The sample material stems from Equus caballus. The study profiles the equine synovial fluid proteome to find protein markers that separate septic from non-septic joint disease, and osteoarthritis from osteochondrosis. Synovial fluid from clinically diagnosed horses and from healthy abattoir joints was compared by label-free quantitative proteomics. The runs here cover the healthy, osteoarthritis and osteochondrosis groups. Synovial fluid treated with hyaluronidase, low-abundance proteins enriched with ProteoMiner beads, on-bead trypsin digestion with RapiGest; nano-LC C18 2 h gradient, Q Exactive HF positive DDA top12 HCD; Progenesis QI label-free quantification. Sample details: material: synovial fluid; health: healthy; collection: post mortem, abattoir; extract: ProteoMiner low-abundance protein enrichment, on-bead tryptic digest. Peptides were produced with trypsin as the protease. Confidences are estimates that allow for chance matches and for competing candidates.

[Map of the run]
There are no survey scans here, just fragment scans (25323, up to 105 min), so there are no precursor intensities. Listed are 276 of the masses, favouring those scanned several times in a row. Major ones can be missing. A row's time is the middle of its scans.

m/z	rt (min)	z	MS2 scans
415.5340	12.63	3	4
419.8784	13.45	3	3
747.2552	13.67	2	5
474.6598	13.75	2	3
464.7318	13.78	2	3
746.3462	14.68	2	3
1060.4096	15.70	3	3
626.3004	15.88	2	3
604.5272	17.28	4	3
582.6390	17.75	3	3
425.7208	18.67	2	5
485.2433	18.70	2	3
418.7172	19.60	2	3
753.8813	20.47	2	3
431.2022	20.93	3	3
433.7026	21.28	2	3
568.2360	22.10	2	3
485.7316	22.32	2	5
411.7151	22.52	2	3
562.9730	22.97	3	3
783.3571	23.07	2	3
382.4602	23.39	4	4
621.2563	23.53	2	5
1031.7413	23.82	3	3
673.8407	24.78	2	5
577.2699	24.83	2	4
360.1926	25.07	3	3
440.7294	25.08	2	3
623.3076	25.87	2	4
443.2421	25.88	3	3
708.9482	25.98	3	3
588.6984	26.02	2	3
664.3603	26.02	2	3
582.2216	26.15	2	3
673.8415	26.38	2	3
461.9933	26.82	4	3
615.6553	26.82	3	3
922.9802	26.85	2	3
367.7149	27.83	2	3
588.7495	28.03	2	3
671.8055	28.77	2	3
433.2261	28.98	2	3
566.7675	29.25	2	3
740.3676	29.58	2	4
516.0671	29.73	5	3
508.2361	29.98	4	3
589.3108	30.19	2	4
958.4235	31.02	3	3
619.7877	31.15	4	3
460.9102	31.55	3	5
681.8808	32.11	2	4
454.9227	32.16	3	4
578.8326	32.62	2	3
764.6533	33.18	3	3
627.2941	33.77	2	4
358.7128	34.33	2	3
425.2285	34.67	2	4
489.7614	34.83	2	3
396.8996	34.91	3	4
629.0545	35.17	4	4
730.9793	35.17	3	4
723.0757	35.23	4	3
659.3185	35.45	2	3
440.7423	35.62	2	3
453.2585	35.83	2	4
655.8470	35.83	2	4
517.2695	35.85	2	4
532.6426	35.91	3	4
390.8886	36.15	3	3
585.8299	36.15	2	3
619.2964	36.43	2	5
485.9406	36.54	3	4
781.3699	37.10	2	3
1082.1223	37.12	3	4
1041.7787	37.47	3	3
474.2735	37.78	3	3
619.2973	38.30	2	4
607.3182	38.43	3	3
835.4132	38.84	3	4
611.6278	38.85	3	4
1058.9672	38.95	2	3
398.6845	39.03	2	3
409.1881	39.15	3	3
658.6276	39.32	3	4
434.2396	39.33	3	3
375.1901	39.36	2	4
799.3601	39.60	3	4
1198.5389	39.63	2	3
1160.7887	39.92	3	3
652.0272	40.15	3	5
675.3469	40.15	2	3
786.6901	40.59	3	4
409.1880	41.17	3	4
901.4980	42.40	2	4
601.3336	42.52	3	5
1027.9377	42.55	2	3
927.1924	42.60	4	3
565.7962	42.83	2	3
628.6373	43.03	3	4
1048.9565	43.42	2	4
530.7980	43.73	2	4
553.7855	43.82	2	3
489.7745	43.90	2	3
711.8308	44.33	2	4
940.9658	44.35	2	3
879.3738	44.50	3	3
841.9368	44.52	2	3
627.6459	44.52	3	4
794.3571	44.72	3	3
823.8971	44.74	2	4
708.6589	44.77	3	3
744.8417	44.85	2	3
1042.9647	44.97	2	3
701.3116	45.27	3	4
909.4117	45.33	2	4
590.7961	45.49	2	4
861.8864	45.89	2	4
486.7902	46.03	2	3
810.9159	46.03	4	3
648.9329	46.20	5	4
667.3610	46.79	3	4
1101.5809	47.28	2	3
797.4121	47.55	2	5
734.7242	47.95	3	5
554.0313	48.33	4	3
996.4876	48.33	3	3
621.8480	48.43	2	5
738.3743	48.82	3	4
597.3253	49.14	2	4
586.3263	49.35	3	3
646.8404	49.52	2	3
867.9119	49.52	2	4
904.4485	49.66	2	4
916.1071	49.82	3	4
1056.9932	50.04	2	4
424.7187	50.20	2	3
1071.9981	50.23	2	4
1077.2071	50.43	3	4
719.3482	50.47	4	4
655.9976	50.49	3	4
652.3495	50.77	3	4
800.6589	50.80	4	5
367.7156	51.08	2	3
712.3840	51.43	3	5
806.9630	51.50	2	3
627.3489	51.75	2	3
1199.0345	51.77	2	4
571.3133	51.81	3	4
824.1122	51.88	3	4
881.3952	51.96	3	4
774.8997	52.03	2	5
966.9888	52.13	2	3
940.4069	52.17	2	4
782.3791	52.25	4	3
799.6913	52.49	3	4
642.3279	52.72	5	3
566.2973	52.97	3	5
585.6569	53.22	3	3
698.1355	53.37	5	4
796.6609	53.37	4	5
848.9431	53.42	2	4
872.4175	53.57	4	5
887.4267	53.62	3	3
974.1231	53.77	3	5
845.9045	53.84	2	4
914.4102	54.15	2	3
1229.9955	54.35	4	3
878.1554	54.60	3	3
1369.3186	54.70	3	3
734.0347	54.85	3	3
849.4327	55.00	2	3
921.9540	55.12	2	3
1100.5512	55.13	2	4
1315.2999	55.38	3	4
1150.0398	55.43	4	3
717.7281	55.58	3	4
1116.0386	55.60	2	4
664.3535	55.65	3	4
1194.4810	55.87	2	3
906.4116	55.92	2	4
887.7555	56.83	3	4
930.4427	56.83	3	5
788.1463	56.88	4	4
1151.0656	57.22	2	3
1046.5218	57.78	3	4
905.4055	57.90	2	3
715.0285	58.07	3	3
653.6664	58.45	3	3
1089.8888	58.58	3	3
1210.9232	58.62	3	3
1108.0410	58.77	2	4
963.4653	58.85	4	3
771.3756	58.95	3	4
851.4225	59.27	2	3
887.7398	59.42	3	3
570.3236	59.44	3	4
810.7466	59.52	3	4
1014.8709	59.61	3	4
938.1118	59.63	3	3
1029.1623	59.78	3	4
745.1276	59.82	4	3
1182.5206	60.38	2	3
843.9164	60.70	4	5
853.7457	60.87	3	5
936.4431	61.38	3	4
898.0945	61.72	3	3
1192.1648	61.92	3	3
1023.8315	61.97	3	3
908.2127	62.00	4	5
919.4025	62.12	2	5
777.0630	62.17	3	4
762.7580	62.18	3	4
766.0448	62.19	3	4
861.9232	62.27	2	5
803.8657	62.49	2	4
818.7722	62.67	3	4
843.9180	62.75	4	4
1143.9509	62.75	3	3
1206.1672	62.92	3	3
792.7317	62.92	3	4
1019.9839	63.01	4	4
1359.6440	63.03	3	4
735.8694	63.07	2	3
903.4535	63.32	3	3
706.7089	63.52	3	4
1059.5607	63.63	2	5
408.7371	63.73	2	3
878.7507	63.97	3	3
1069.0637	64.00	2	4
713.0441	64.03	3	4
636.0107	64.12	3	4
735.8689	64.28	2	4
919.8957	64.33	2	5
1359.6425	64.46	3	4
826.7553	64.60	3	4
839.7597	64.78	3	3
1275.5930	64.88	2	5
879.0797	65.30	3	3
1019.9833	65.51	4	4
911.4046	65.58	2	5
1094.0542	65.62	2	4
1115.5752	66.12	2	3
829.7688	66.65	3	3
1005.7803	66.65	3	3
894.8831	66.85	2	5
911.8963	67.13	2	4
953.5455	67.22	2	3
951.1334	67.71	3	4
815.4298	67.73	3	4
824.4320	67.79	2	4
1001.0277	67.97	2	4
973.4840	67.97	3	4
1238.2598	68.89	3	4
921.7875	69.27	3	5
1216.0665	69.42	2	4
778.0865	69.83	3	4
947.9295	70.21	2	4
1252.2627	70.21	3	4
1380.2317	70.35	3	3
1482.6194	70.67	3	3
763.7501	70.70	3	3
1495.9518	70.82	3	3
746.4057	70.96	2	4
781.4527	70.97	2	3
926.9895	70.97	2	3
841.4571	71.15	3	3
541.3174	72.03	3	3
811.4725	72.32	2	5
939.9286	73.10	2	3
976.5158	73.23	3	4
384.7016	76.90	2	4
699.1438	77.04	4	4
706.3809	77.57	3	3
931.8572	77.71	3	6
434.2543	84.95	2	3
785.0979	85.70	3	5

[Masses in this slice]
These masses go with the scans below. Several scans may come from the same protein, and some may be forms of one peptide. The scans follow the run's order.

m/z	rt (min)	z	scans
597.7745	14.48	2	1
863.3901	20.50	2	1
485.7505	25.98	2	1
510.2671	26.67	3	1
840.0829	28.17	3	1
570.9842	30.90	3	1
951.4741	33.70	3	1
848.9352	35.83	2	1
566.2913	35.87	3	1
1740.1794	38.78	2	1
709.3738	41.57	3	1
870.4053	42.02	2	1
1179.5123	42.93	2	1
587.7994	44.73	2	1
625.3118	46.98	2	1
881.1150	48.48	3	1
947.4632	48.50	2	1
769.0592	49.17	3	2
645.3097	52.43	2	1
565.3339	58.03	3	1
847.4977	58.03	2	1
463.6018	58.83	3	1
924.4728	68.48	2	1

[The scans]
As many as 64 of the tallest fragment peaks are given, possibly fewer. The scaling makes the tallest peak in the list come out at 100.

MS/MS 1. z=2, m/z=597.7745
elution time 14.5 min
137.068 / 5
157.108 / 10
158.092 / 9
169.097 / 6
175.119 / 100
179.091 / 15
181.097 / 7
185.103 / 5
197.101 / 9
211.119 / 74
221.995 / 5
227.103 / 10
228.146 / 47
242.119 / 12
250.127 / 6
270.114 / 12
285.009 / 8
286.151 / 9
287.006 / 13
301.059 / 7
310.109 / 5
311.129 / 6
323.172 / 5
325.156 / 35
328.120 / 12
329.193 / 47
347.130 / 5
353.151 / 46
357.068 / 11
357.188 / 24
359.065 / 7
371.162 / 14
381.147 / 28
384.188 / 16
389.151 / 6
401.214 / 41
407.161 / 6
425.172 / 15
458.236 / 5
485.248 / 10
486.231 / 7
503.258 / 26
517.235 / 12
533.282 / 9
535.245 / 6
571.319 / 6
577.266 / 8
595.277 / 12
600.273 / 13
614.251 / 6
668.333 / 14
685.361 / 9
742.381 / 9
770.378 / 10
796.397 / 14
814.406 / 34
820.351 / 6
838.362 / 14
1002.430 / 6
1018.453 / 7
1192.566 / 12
Ion assignments:
y1: 175.119
y2: 328.120
y3: 425.172
y5: 595.277
y7: 838.362
b2: 228.146
b3: 357.188
b4: 486.231
b5: 600.273
b7: 770.378
y1-H2O: 157.108
y1-NH3: 158.092
y2-H2O: 310.109
y3-H2O: 407.161
y5-H2O: 577.266
y7-H2O: 820.351
b2-NH3: 211.119
b9-H2O: 1002.430
a3: 329.193
a4: 458.236
a7: 742.381
int(RE): 286.151
Top hit: AREENAVPER and an aluminium ion in place of three protons (+23.958 Da), position not fixed by the fragments
Confidence: 90%
Could also be: none

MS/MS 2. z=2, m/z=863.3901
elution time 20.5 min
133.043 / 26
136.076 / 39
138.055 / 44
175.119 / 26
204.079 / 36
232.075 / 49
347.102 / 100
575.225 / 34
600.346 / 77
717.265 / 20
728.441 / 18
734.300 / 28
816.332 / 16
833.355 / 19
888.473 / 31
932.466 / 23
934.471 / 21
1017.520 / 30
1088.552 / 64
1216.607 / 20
Ion assignments:
y1: 175.119
y5: 600.346
y6: 728.441
y7: 888.473
y8: 1017.520
y9: 1088.552
y10: 1216.607
b2: 232.075
b3: 347.102
a1: 133.043
a2: 204.079
imm. Y: 136.076
Top hit: C(cam)ADYQAEC(cam)KPQVTR
Confidence: 99%
Could also be: none

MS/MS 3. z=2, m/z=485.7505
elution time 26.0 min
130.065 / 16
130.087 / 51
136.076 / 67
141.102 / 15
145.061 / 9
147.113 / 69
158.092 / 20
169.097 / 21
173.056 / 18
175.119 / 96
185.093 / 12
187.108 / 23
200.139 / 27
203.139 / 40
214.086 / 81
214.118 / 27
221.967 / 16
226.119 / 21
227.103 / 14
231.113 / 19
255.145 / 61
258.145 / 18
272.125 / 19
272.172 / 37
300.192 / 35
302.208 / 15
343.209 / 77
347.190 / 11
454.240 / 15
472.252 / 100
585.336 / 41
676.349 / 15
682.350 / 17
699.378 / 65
Ion assignments:
y1: 175.119
y2: 272.172
y3: 343.209
y4: 472.252
y5: 585.336
y6: 699.378
b2: 173.056
b3: 272.125
y1-NH3: 158.092
y2-NH3: 255.145
y4-H2O: 454.240
y6-NH3: 682.350
a2: 145.061
int(AP-CO): 141.102
int(AP): 169.097
int(VN): 214.118
Top hit: GDVNIEAPR
Confidence: 99%
Could also be: none

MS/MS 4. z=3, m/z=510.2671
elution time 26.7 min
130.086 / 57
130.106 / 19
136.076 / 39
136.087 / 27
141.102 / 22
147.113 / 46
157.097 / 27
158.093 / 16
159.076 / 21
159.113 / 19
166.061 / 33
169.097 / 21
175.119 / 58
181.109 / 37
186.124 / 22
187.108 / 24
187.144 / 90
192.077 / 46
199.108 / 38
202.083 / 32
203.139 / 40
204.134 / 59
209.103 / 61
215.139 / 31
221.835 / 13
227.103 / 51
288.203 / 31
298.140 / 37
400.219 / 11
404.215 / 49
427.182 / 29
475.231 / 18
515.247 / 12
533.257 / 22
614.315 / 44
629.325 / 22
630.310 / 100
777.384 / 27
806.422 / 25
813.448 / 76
Ion assignments:
y1: 147.113
y2: 204.134
y4: 404.215
y5: 533.257
y6: 630.310
b4: 400.219
b6: 614.315
y1-NH3: 130.086
y2-H2O: 186.124
y2-NH3: 187.108
y5-H2O: 515.247
int(PEA): 298.140
int(PEAE): 427.182
Top hit: VKGDVDVSVPEAEGK
Confidence: 99%
Could also be: none

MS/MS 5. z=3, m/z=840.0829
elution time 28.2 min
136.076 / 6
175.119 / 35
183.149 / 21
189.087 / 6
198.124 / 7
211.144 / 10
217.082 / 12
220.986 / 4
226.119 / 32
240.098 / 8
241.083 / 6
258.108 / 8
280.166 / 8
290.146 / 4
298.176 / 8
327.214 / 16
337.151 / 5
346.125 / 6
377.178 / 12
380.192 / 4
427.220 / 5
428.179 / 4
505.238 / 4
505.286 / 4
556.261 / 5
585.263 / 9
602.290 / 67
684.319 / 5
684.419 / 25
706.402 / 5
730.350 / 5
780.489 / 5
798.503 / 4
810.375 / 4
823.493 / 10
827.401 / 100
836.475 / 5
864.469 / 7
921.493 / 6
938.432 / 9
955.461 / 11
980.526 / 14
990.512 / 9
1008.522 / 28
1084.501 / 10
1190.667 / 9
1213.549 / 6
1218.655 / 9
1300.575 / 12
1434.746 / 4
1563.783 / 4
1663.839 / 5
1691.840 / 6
Ion assignments:
y1: 175.119
y2: 290.146
y3: 377.178
y4: 505.238
y5: 602.290
y6: 730.350
y7: 827.401
y8: 955.461
y9: 1084.501
y10: 1213.549
y11: 1300.575
b3: 327.214
b7: 706.402
b9: 864.469
b10: 921.493
b11: 1008.522
b13: 1218.655
b15: 1434.746
b16: 1563.783
b17: 1691.840
y5-NH3: 585.263
y7-NH3: 810.375
y8-NH3: 938.432
b11-H2O: 990.512
a9: 836.475
a11: 980.526
a13: 1190.667
a17: 1663.839
int(PL-CO): 183.149
int(SE-CO): 189.087
int(PQ-CO): 198.124
int(PL): 211.144
int(SE): 217.082
int(PQ): 226.119
int(EQ-H2O): 240.098
int(EQ): 258.108
int(SPL-H2O): 280.166
int(SPL): 298.176
int(SEE): 346.125
int(PGPQ): 380.192
int(PLSE): 427.220
int(PQSD): 428.179
int(PLSEE): 556.261
int(PLSEEQ): 684.319
Top hit: LGRPGPQSAGSPLSEEQPQPQSDR
Confidence: 99%
Could also be: none

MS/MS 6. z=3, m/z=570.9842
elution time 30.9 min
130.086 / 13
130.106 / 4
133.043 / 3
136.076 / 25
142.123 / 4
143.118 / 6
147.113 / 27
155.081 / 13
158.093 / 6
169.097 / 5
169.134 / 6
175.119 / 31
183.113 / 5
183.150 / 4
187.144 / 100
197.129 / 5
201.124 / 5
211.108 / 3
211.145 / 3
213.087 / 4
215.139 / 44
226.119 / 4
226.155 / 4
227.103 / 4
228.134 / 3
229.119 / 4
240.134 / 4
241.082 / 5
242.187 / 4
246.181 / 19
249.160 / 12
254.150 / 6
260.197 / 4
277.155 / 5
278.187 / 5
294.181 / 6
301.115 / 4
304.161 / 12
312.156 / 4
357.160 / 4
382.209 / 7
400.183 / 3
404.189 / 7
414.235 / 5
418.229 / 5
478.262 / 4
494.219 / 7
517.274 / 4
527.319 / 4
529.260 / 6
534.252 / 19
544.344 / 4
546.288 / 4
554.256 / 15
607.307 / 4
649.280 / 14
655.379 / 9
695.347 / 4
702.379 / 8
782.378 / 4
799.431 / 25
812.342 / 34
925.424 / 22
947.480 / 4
Ion assignments:
y1: 147.113
y2: 246.181
y4: 418.229
y5: 546.288
y7: 702.379
y8: 799.431
b2: 242.187
b4: 414.235
b5: 527.319
b6: 655.379
y1-NH3: 130.086
y5-NH3: 529.260
Top hit: LKGDIQVSAPGVQGDVK
Confidence: 99%
Could also be: none

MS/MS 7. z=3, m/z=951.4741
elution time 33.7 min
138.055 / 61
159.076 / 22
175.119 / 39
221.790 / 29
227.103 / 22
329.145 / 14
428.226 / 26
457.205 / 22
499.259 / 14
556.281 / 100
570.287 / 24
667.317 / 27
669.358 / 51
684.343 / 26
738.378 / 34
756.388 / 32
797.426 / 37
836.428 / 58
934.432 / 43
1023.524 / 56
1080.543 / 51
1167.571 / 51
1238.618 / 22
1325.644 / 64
Ion assignments:
y4: 428.226
y6: 556.281
y7: 684.343
y8: 797.426
y10: 1023.524
y11: 1080.543
y12: 1167.571
y13: 1238.618
y14: 1325.644
b7: 570.287
b8: 669.358
b9: 756.388
y7-NH3: 667.317
b9-H2O: 738.378
int(TG): 159.076
int(PE): 227.103
int(PSGS): 329.145
int(PSGSGA): 457.205
Top hit: LPSGSGAVSPTTGSAGSISASGPELQGAGHSK
Confidence: 90%
Could also be: none

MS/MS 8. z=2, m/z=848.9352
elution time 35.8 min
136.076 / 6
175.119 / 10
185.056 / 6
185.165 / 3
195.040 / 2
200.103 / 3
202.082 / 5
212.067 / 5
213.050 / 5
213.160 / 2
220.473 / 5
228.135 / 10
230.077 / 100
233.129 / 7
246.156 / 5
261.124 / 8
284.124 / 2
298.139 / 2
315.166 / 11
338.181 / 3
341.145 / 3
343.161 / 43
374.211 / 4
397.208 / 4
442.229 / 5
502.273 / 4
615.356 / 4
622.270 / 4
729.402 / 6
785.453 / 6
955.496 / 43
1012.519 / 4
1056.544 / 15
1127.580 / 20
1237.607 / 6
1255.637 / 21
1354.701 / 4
Ion assignments:
y1: 175.119
y2: 246.156
y3: 374.211
y4: 502.273
y5: 615.356
y6: 729.402
y8: 955.496
y9: 1056.544
y10: 1127.580
y11: 1255.637
y12: 1354.701
b2: 230.077
b3: 343.161
b4: 442.229
b2-H2O: 212.067
b2-NH3: 213.050
a2: 202.082
a3: 315.166
int(LV-CO): 185.165
int(QA): 200.103
int(LV): 213.160
int(NL): 228.135
int(PEN): 341.145
Top hit: DNLVQATPENIQQAR
Confidence: 99%
Could also be: none

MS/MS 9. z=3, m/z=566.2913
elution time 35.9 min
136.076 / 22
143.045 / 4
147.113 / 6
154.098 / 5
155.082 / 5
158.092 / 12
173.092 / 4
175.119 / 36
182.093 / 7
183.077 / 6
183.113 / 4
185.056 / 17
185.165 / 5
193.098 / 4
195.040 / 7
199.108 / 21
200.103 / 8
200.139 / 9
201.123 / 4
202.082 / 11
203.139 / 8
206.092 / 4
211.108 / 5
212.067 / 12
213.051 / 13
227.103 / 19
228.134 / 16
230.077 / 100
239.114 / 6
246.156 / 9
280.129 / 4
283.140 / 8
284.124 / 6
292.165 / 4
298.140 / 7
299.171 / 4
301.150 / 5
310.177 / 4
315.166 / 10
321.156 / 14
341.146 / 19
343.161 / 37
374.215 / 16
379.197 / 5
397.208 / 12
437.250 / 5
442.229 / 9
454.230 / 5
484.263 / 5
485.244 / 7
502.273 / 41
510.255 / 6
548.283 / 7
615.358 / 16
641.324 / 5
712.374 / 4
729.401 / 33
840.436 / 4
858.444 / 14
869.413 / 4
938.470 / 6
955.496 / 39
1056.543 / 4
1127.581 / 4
Same neutral mass as scan 8, at another charge and at about the same time. Shared peaks include scan 8's y2, y3, y4, y5, y6, y8, y9 and y10.
Ion assignments:
y1: 175.119
y2: 246.156
y3: 374.215
y4: 502.273
y5: 615.358
y6: 729.401
y7: 858.444
y8: 955.496
y9: 1056.543
y10: 1127.581
b2: 230.077
b3: 343.161
b4: 442.229
b6: 641.324
y1-NH3: 158.092
y4-H2O: 484.263
y4-NH3: 485.244
y6-NH3: 712.374
y7-H2O: 840.436
y8-NH3: 938.470
b2-H2O: 212.067
b2-NH3: 213.051
a2: 202.082
a3: 315.166
int(AT-H2O): 155.082
int(AT): 173.092
int(TP): 199.108
int(QA): 200.103
int(NL-CO): 200.139
int(PE): 227.103
int(NL): 228.134
int(QAT-H2O): 283.140
int(VQA): 299.171
int(QAT): 301.150
int(PEN): 341.146
int(PENI): 454.230
Top hit: DNLVQATPENIQQAR
Confidence: 99%
Could also be: none

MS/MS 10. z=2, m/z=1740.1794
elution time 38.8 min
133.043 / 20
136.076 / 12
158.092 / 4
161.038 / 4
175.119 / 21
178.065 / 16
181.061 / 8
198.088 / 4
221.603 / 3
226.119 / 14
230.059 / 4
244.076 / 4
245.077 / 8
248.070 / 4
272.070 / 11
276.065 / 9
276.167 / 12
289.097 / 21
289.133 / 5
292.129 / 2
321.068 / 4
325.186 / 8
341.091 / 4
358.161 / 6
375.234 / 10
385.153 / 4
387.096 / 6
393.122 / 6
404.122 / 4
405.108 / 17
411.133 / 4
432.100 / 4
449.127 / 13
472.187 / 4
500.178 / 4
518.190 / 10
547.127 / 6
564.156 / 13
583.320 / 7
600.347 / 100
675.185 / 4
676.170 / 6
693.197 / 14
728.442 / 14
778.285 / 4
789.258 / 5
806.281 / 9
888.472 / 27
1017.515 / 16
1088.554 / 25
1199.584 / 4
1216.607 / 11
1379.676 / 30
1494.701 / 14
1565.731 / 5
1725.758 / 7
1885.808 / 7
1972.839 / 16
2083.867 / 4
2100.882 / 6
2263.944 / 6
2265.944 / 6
Compared with scan 2, the neutral mass is about 1753.58 Da heavier. The peaks in common include scan 2's y1, y5, y6, y7, y8, y9 and y10.
Ion assignments:
y1: 175.119
y2: 276.167
y3: 375.234
y5: 600.347
y6: 728.442
y7: 888.472
y8: 1017.515
y9: 1088.554
y10: 1216.607
y11: 1379.676
y12: 1494.701
y13: 1565.731
y14: 1725.758
y15: 1885.808
y16: 1972.839
y17: 2100.882
y18: 2263.944
b2: 289.097
b3: 449.127
b4: 564.156
b5: 693.197
b6: 806.281
y1-NH3: 158.092
y5-NH3: 583.320
y10-NH3: 1199.584
y17-NH3: 2083.867
b2-NH3: 272.070
b3-NH3: 432.100
b4-NH3: 547.127
b5-H2O: 675.185
b5-NH3: 676.170
b6-NH3: 789.258
a1: 133.043
a6: 778.285
int(PQ): 226.119
int(C(cam)S-H2O): 230.059
int(DE): 245.077
int(C(cam)S): 248.070
int(C(cam)D): 276.065
int(C(cam)K): 289.133
int(YQ): 292.129
int(C(cam)C(cam)): 321.068
int(PQV): 325.186
int(DEL): 358.161
int(C(cam)DE-H2O): 387.096
int(C(cam)SY-H2O): 393.122
int(QC(cam)D): 404.122
int(C(cam)DE): 405.108
int(C(cam)SY): 411.133
int(C(cam)DEL): 518.190
imm. Y: 136.076
Top hit: C(cam)QC(cam)DELC(cam)SYYQSC(cam)C(cam)ADYQAEC(cam)KPQVTR
Confidence: 99%
Could also be: none

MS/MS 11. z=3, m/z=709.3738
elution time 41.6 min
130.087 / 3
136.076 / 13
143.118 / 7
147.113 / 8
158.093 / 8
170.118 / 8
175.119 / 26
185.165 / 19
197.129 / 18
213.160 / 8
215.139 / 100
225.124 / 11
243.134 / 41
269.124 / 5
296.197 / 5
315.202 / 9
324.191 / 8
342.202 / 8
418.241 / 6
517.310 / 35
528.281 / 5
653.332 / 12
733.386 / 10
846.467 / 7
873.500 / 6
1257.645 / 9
Ion assignments:
y1: 175.119
y4: 418.241
y5: 517.310
y7: 733.386
y8: 846.467
y12: 1257.645
b2: 243.134
b3: 342.202
y1-NH3: 158.093
b2-H2O: 225.124
b3-H2O: 324.191
a2: 215.139
int(IV-CO): 185.165
int(IV): 213.160
int(IEER): 528.281
Top hit: EIVIEERPGQELTDVSGVR
Confidence: 90%
Could also be: none

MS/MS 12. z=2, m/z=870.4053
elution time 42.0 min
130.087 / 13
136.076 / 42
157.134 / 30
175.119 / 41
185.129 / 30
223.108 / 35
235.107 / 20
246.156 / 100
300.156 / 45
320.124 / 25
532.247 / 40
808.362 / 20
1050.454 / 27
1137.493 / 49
Ion assignments:
y1: 175.119
y2: 246.156
y5: 532.247
y7: 808.362
y9: 1050.454
y10: 1137.493
b2: 185.129
b3: 300.156
a2: 157.134
int(DFG): 320.124
Top hit: IADFGVSNQFEGNDAR
Confidence: 99%
Could also be: none

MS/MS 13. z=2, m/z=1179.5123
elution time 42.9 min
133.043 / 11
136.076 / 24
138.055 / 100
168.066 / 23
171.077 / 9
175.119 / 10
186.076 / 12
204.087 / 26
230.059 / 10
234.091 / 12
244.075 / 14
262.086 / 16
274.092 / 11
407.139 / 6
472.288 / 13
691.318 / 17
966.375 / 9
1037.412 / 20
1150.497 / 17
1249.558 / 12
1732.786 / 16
Ion assignments:
y1: 175.119
y5: 691.318
y7: 966.375
y8: 1037.412
y9: 1150.497
y10: 1249.558
y15: 1732.786
b2: 262.086
b2-H2O: 244.075
b3-H2O: 407.139
a1: 133.043
a2: 234.091
imm. Y: 136.076
Top hit: C(cam)TYSNPEGTVVLAC(cam)DEVQC(cam)R
Confidence: 90%
Could also be: none

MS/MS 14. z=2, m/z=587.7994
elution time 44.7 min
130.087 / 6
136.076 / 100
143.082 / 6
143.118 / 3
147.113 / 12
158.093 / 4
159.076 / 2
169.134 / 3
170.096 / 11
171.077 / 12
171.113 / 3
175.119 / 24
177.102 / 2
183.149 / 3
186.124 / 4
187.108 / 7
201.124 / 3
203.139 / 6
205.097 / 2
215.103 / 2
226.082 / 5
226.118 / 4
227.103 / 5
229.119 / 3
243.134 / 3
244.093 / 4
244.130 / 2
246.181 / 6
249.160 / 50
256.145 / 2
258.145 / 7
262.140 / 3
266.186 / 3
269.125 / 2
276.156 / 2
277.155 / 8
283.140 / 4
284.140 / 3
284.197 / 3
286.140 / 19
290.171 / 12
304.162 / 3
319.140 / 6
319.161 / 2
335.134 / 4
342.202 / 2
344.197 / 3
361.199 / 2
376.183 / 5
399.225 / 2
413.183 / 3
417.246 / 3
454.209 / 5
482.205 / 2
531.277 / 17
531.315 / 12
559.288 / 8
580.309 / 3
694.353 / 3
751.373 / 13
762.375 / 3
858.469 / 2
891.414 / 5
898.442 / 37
Ion assignments:
y1: 175.119
y2: 304.162
y3: 417.246
y4: 580.309
y5: 694.353
y6: 751.373
y7: 898.442
b2: 277.155
y1-NH3: 158.093
a2: 249.160
int(FG-CO): 177.102
int(FG): 205.097
int(IE): 243.134
int(FGN): 319.140
int(GNY): 335.134
int(FGNY): 482.205
imm. Y: 136.076
Top hit: YIFGNYIER
Confidence: 99%
Could also be: none

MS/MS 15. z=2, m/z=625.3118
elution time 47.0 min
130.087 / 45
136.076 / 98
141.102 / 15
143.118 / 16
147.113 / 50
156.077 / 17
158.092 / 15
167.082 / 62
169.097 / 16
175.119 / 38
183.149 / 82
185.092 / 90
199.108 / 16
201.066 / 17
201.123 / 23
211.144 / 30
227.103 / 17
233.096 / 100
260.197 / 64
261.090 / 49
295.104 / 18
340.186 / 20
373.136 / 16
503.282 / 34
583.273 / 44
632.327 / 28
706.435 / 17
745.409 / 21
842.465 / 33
Ion assignments:
y1: 147.113
y2: 260.197
y5: 503.282
y6: 632.327
y7: 745.409
y8: 842.465
b2: 261.090
y1-NH3: 130.087
a2: 233.096
int(PIE): 340.186
int(EAGD): 373.136
int(PIEAGD): 583.273
Top hit: EMFPIEAGDIK
Confidence: 99%
Could also be: none

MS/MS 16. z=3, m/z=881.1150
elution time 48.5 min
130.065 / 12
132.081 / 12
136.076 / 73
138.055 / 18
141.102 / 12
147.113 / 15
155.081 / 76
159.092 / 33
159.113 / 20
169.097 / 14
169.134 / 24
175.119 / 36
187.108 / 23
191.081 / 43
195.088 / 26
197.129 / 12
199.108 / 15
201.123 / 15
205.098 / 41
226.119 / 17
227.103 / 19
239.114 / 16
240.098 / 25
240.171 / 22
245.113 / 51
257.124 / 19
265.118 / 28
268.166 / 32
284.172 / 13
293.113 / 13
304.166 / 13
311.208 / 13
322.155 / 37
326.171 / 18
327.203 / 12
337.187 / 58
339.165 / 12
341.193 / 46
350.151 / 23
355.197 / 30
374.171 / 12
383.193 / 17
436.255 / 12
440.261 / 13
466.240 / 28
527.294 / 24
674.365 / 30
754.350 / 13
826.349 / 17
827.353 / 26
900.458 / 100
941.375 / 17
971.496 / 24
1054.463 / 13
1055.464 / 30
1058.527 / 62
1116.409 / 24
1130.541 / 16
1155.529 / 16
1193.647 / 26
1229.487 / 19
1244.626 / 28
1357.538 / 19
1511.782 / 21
Ion assignments:
y1: 147.113
y2: 284.172
y3: 341.193
y4: 440.261
y5: 527.294
y6: 674.365
y8: 900.458
y9: 971.496
y10: 1058.527
y12: 1244.626
y15: 1511.782
b2: 205.098
b3: 304.166
b12: 1130.541
int(APG): 226.119
int(GQA): 257.124
int(PGL): 268.166
int(PVE): 326.171
int(TGPV): 355.197
int(PEF): 374.171
int(GPVE): 383.193
Top hit: FGVSTGPVEGQAPGLSVSAPEFSVGHK
Confidence: 99%
Could also be: none

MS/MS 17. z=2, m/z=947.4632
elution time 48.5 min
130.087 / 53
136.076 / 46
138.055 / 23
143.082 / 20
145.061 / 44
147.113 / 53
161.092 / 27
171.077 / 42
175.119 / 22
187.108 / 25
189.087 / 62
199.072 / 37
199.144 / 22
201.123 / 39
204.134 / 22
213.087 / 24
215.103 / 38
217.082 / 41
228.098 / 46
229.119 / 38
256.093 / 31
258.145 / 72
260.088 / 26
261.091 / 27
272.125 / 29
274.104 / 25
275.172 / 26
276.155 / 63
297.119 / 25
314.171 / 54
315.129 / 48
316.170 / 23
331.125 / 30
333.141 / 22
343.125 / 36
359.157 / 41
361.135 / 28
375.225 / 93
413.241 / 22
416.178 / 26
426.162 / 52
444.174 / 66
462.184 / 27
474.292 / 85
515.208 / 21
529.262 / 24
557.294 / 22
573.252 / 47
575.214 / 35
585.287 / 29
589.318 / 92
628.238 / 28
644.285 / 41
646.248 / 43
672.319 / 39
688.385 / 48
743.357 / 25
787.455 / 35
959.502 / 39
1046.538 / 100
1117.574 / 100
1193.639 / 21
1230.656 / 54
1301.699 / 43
Ion assignments:
y1: 147.113
y2: 276.155
y3: 375.225
y4: 474.292
y5: 589.318
y6: 688.385
y7: 787.455
y9: 959.502
y10: 1046.538
y11: 1117.574
y12: 1230.656
y13: 1301.699
b2: 189.087
b4: 333.141
b5: 462.184
y1-NH3: 130.087
y2-H2O: 258.145
b2-H2O: 171.077
b3-H2O: 228.098
b4-H2O: 315.129
b5-H2O: 444.174
b6-H2O: 575.214
b7-H2O: 646.248
a2: 161.092
int(SG): 145.061
int(DV-CO): 187.108
int(SE-H2O): 199.072
int(VV): 199.144
int(VE-CO): 201.123
int(DV): 215.103
int(SE): 217.082
int(VE): 229.119
int(GSE-H2O): 256.093
int(SGD): 260.088
int(EM): 261.091
int(GDV): 272.125
int(GSE): 274.104
int(DVV): 314.171
int(MAL): 316.170
int(ASGD): 331.125
int(SGDV): 359.157
int(SGSE): 361.135
int(VVDV): 413.241
Top hit: TSGSEMALASGDVVDVVEK
Confidence: 99%
Could also be: none

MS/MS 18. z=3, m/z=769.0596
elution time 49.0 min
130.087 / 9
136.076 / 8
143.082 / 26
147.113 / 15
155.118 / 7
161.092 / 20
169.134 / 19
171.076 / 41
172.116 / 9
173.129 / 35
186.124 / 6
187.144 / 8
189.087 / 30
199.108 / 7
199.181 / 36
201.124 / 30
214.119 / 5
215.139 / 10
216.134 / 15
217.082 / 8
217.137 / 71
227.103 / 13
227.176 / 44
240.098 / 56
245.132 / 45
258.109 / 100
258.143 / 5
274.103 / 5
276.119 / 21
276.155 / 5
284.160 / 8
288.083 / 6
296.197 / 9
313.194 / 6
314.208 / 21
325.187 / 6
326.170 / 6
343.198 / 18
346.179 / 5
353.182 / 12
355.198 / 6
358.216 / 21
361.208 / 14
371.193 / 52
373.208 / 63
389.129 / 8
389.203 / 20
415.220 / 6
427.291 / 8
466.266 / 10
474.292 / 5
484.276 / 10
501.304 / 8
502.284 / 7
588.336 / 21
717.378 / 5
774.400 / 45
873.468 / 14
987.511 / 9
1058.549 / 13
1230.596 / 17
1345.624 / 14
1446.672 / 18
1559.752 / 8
Ion assignments:
y1: 147.113
y2: 276.155
y3: 373.208
y4: 501.304
y5: 588.336
y6: 717.378
y7: 774.400
y8: 873.468
y9: 987.511
y10: 1058.549
y12: 1230.596
y13: 1345.624
y14: 1446.672
y15: 1559.752
b2: 189.087
b3: 276.119
b4: 389.203
b5: 502.284
y1-NH3: 130.087
y2-H2O: 258.143
y3-H2O: 355.198
b2-H2O: 171.076
b3-H2O: 258.109
b4-H2O: 371.193
b5-H2O: 484.276
a2: 161.092
a4: 361.208
a5: 474.292
int(SI-CO): 173.129
int(NV-CO): 186.124
int(LT-CO): 187.144
int(PE-CO): 199.108
int(II-CO): 199.181
int(SI): 201.124
int(NV): 214.119
int(LT): 215.139
int(SK): 216.134
int(TD): 217.082
int(IM-CO): 217.137
int(PE): 227.103
int(II): 227.176
int(IM): 245.132
int(TDG): 274.103
int(DGD): 288.083
int(SII-H2O): 296.197
int(SII): 314.208
int(MLT): 346.179
int(IIM): 358.216
int(TDGD): 389.129
int(SIII): 427.291
Top hit: STSIIIMLTDGDANVGESKPEK
Confidence: 99%
Could also be: none

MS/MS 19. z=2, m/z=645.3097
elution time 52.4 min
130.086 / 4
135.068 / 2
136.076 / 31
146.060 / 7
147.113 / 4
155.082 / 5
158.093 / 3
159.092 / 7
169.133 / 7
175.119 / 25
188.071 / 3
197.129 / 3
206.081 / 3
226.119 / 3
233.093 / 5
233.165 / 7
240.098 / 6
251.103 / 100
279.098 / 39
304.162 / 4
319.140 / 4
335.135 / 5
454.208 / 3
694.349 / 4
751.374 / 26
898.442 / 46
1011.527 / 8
Against scan 14, this peptide measures about 115.02 Da heavier. The peaks in common include that scan's y1, y2, y5, y6 and y7.
Ion assignments:
y1: 175.119
y2: 304.162
y5: 694.349
y6: 751.374
y7: 898.442
y8: 1011.527
b2: 279.098
y1-NH3: 158.093
a2: 251.103
int(FGN): 319.140
int(GNY): 335.135
imm. Y: 136.076
Top hit: DYIFGNYIER
Confidence: 99%
Could also be: none

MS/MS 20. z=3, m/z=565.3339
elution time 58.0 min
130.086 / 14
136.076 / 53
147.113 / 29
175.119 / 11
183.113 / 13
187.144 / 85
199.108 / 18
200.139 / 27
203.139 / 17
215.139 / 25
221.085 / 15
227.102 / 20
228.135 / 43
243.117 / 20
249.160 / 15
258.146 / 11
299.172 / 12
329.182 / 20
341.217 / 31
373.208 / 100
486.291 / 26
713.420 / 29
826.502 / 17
Ion assignments:
y1: 147.113
y3: 373.208
y4: 486.291
y6: 713.420
y7: 826.502
b2: 215.139
b3: 329.182
y1-NH3: 130.086
y2-H2O: 258.146
a2: 187.144
int(PE-CO): 199.108
int(LN-CO): 200.139
int(PE): 227.102
int(LN): 228.135
int(NLA): 299.172
int(LNL): 341.217
Top hit: TLNLAQNLLVQLPEK
Confidence: 99%
Could also be: none

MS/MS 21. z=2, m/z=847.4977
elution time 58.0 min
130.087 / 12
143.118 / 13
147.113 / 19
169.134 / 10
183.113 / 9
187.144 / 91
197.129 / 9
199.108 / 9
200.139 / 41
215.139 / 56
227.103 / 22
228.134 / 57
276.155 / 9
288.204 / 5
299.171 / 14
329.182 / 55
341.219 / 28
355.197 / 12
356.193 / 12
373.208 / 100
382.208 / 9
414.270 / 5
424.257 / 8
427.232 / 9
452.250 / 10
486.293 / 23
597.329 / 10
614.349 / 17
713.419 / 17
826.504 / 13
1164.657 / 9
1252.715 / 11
The same neutral mass as scan 20, in a different charge state and at about the same time. The peaks in common include scan 20's b2, b3, y1, y3, y4, y6 and y7.
Ion assignments:
y1: 147.113
y2: 276.155
y3: 373.208
y4: 486.293
y5: 614.349
y6: 713.419
y7: 826.504
y11: 1252.715
b2: 215.139
b3: 329.182
y1-NH3: 130.087
y3-H2O: 355.197
y5-NH3: 597.329
y10-NH3: 1164.657
b2-H2O: 197.129
b4-H2O: 424.257
a2: 187.144
int(PE-CO): 199.108
int(LN-CO): 200.139
int(PE): 227.103
int(LN): 228.134
int(NLA): 299.171
int(LNL): 341.219
int(QNL): 356.193
int(NLAQ): 427.232
Top hit: TLNLAQNLLVQLPEK
Confidence: 99%
Could also be: none

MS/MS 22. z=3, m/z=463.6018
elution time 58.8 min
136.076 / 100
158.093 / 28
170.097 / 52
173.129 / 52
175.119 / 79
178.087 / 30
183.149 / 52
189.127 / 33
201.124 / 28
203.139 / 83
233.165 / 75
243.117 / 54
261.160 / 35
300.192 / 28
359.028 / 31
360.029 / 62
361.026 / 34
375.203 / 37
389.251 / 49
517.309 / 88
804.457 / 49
Ion assignments:
y1: 175.119
y3: 389.251
y4: 517.309
y7: 804.457
b2: 261.160
b3: 375.203
y1-NH3: 158.093
a2: 233.165
int(LS-CO): 173.129
int(LS): 201.124
Top hit: LFNPLSSLQTLR
Confidence: 99%
Could also be: none

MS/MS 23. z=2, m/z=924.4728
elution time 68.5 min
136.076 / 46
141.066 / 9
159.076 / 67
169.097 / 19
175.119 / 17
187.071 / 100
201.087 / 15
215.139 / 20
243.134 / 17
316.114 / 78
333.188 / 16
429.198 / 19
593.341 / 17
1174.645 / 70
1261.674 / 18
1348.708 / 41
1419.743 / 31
Ion assignments:
y1: 175.119
y3: 333.188
y5: 593.341
y10: 1174.645
y11: 1261.674
y12: 1348.708
y13: 1419.743
b2: 187.071
b3: 316.114
b4: 429.198
a2: 159.076
int(AE): 201.087
int(EL-CO): 215.139
int(EL): 243.134
Top hit: DAELASSPELLEFLGTR
Confidence: 99%
Could also be: none

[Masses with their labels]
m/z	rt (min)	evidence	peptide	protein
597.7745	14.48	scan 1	AREENAVPER, carrying an aluminium ion in place of three protons (+23.958 Da) at an undetermined site	ITIH3
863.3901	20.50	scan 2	C(cam)ADYQAEC(cam)KPQVTR	VTN
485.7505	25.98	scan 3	GDVNIEAPR	AHNAK
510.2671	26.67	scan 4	VKGDVDVSVPEAEGK	AHNAK
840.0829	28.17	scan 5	LGRPGPQSAGSPLSEEQPQPQSDR	NCF1
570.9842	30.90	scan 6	LKGDIQVSAPGVQGDVK	AHNAK
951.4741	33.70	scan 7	LPSGSGAVSPTTGSAGSISASGPELQGAGHSK	AHNAK
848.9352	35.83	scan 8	DNLVQATPENIQQAR	ITIH3
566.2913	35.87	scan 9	DNLVQATPENIQQAR	ITIH3
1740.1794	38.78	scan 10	C(cam)QC(cam)DELC(cam)SYYQSC(cam)C(cam)ADYQAEC(cam)KPQVTR	VTN
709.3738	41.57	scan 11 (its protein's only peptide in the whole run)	EIVIEERPGQELTDVSGVR	MRI1 (rests on one peptide)
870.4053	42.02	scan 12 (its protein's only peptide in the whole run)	IADFGVSNQFEGNDAR	CAMKK1 (rests on one peptide)
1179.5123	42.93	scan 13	C(cam)TYSNPEGTVVLAC(cam)DEVQC(cam)R	CPN2
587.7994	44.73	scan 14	YIFGNYIER	ITIH3
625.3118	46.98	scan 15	EMFPIEAGDIK	NCF1
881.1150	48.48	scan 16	FGVSTGPVEGQAPGLSVSAPEFSVGHK	AHNAK
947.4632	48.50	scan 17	TSGSEMALASGDVVDVVEK	NCF1
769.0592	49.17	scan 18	STSIIIMLTDGDANVGESKPEK	ITIH3
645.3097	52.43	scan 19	DYIFGNYIER	ITIH3
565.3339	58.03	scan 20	TLNLAQNLLVQLPEK	CPN2
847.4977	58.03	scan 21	TLNLAQNLLVQLPEK	CPN2
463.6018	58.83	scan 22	LFNPLSSLQTLR	CPN2
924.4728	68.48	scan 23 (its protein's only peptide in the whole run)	DAELASSPELLEFLGTR	HS1BP3 (rests on one peptide)

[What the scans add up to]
- Scans 1, 8, 9, 14, 18 and 19: 5 peptides of Inter-alpha-trypsin inhibitor heavy chain H3 (ITIH3, F7AE68). These scans cover residues 327-341, 369-400 and 540-549 of its 884 residues.
- Scans 2 and 10: 2 peptides of Vitronectin (VTN, F6V881). These scans cover residues 38-64 of its 485 residues.
- Scans 3, 4, 6, 7 and 16: 5 peptides of AHNAK nucleoprotein (AHNAK, A0A3Q2HJF2). These scans cover residues 209-240, 311-337, 514-530, 2463-2477 and 3490-3498 of its 5885 residues.
- Scans 5, 15 and 17: 3 peptides of Neutrophil cytosolic factor 1 (NCF1, A0A9L0QYV6). These scans cover residues 56-66, 170-188 and 339-362 of its 394 residues.
- Scans 13, 20, 21 and 22: 3 peptides of Carboxypeptidase N subunit 2 (CPN2, A0A9L0SFU2). These scans cover residues 216-242 and 524-543 of its 590 residues.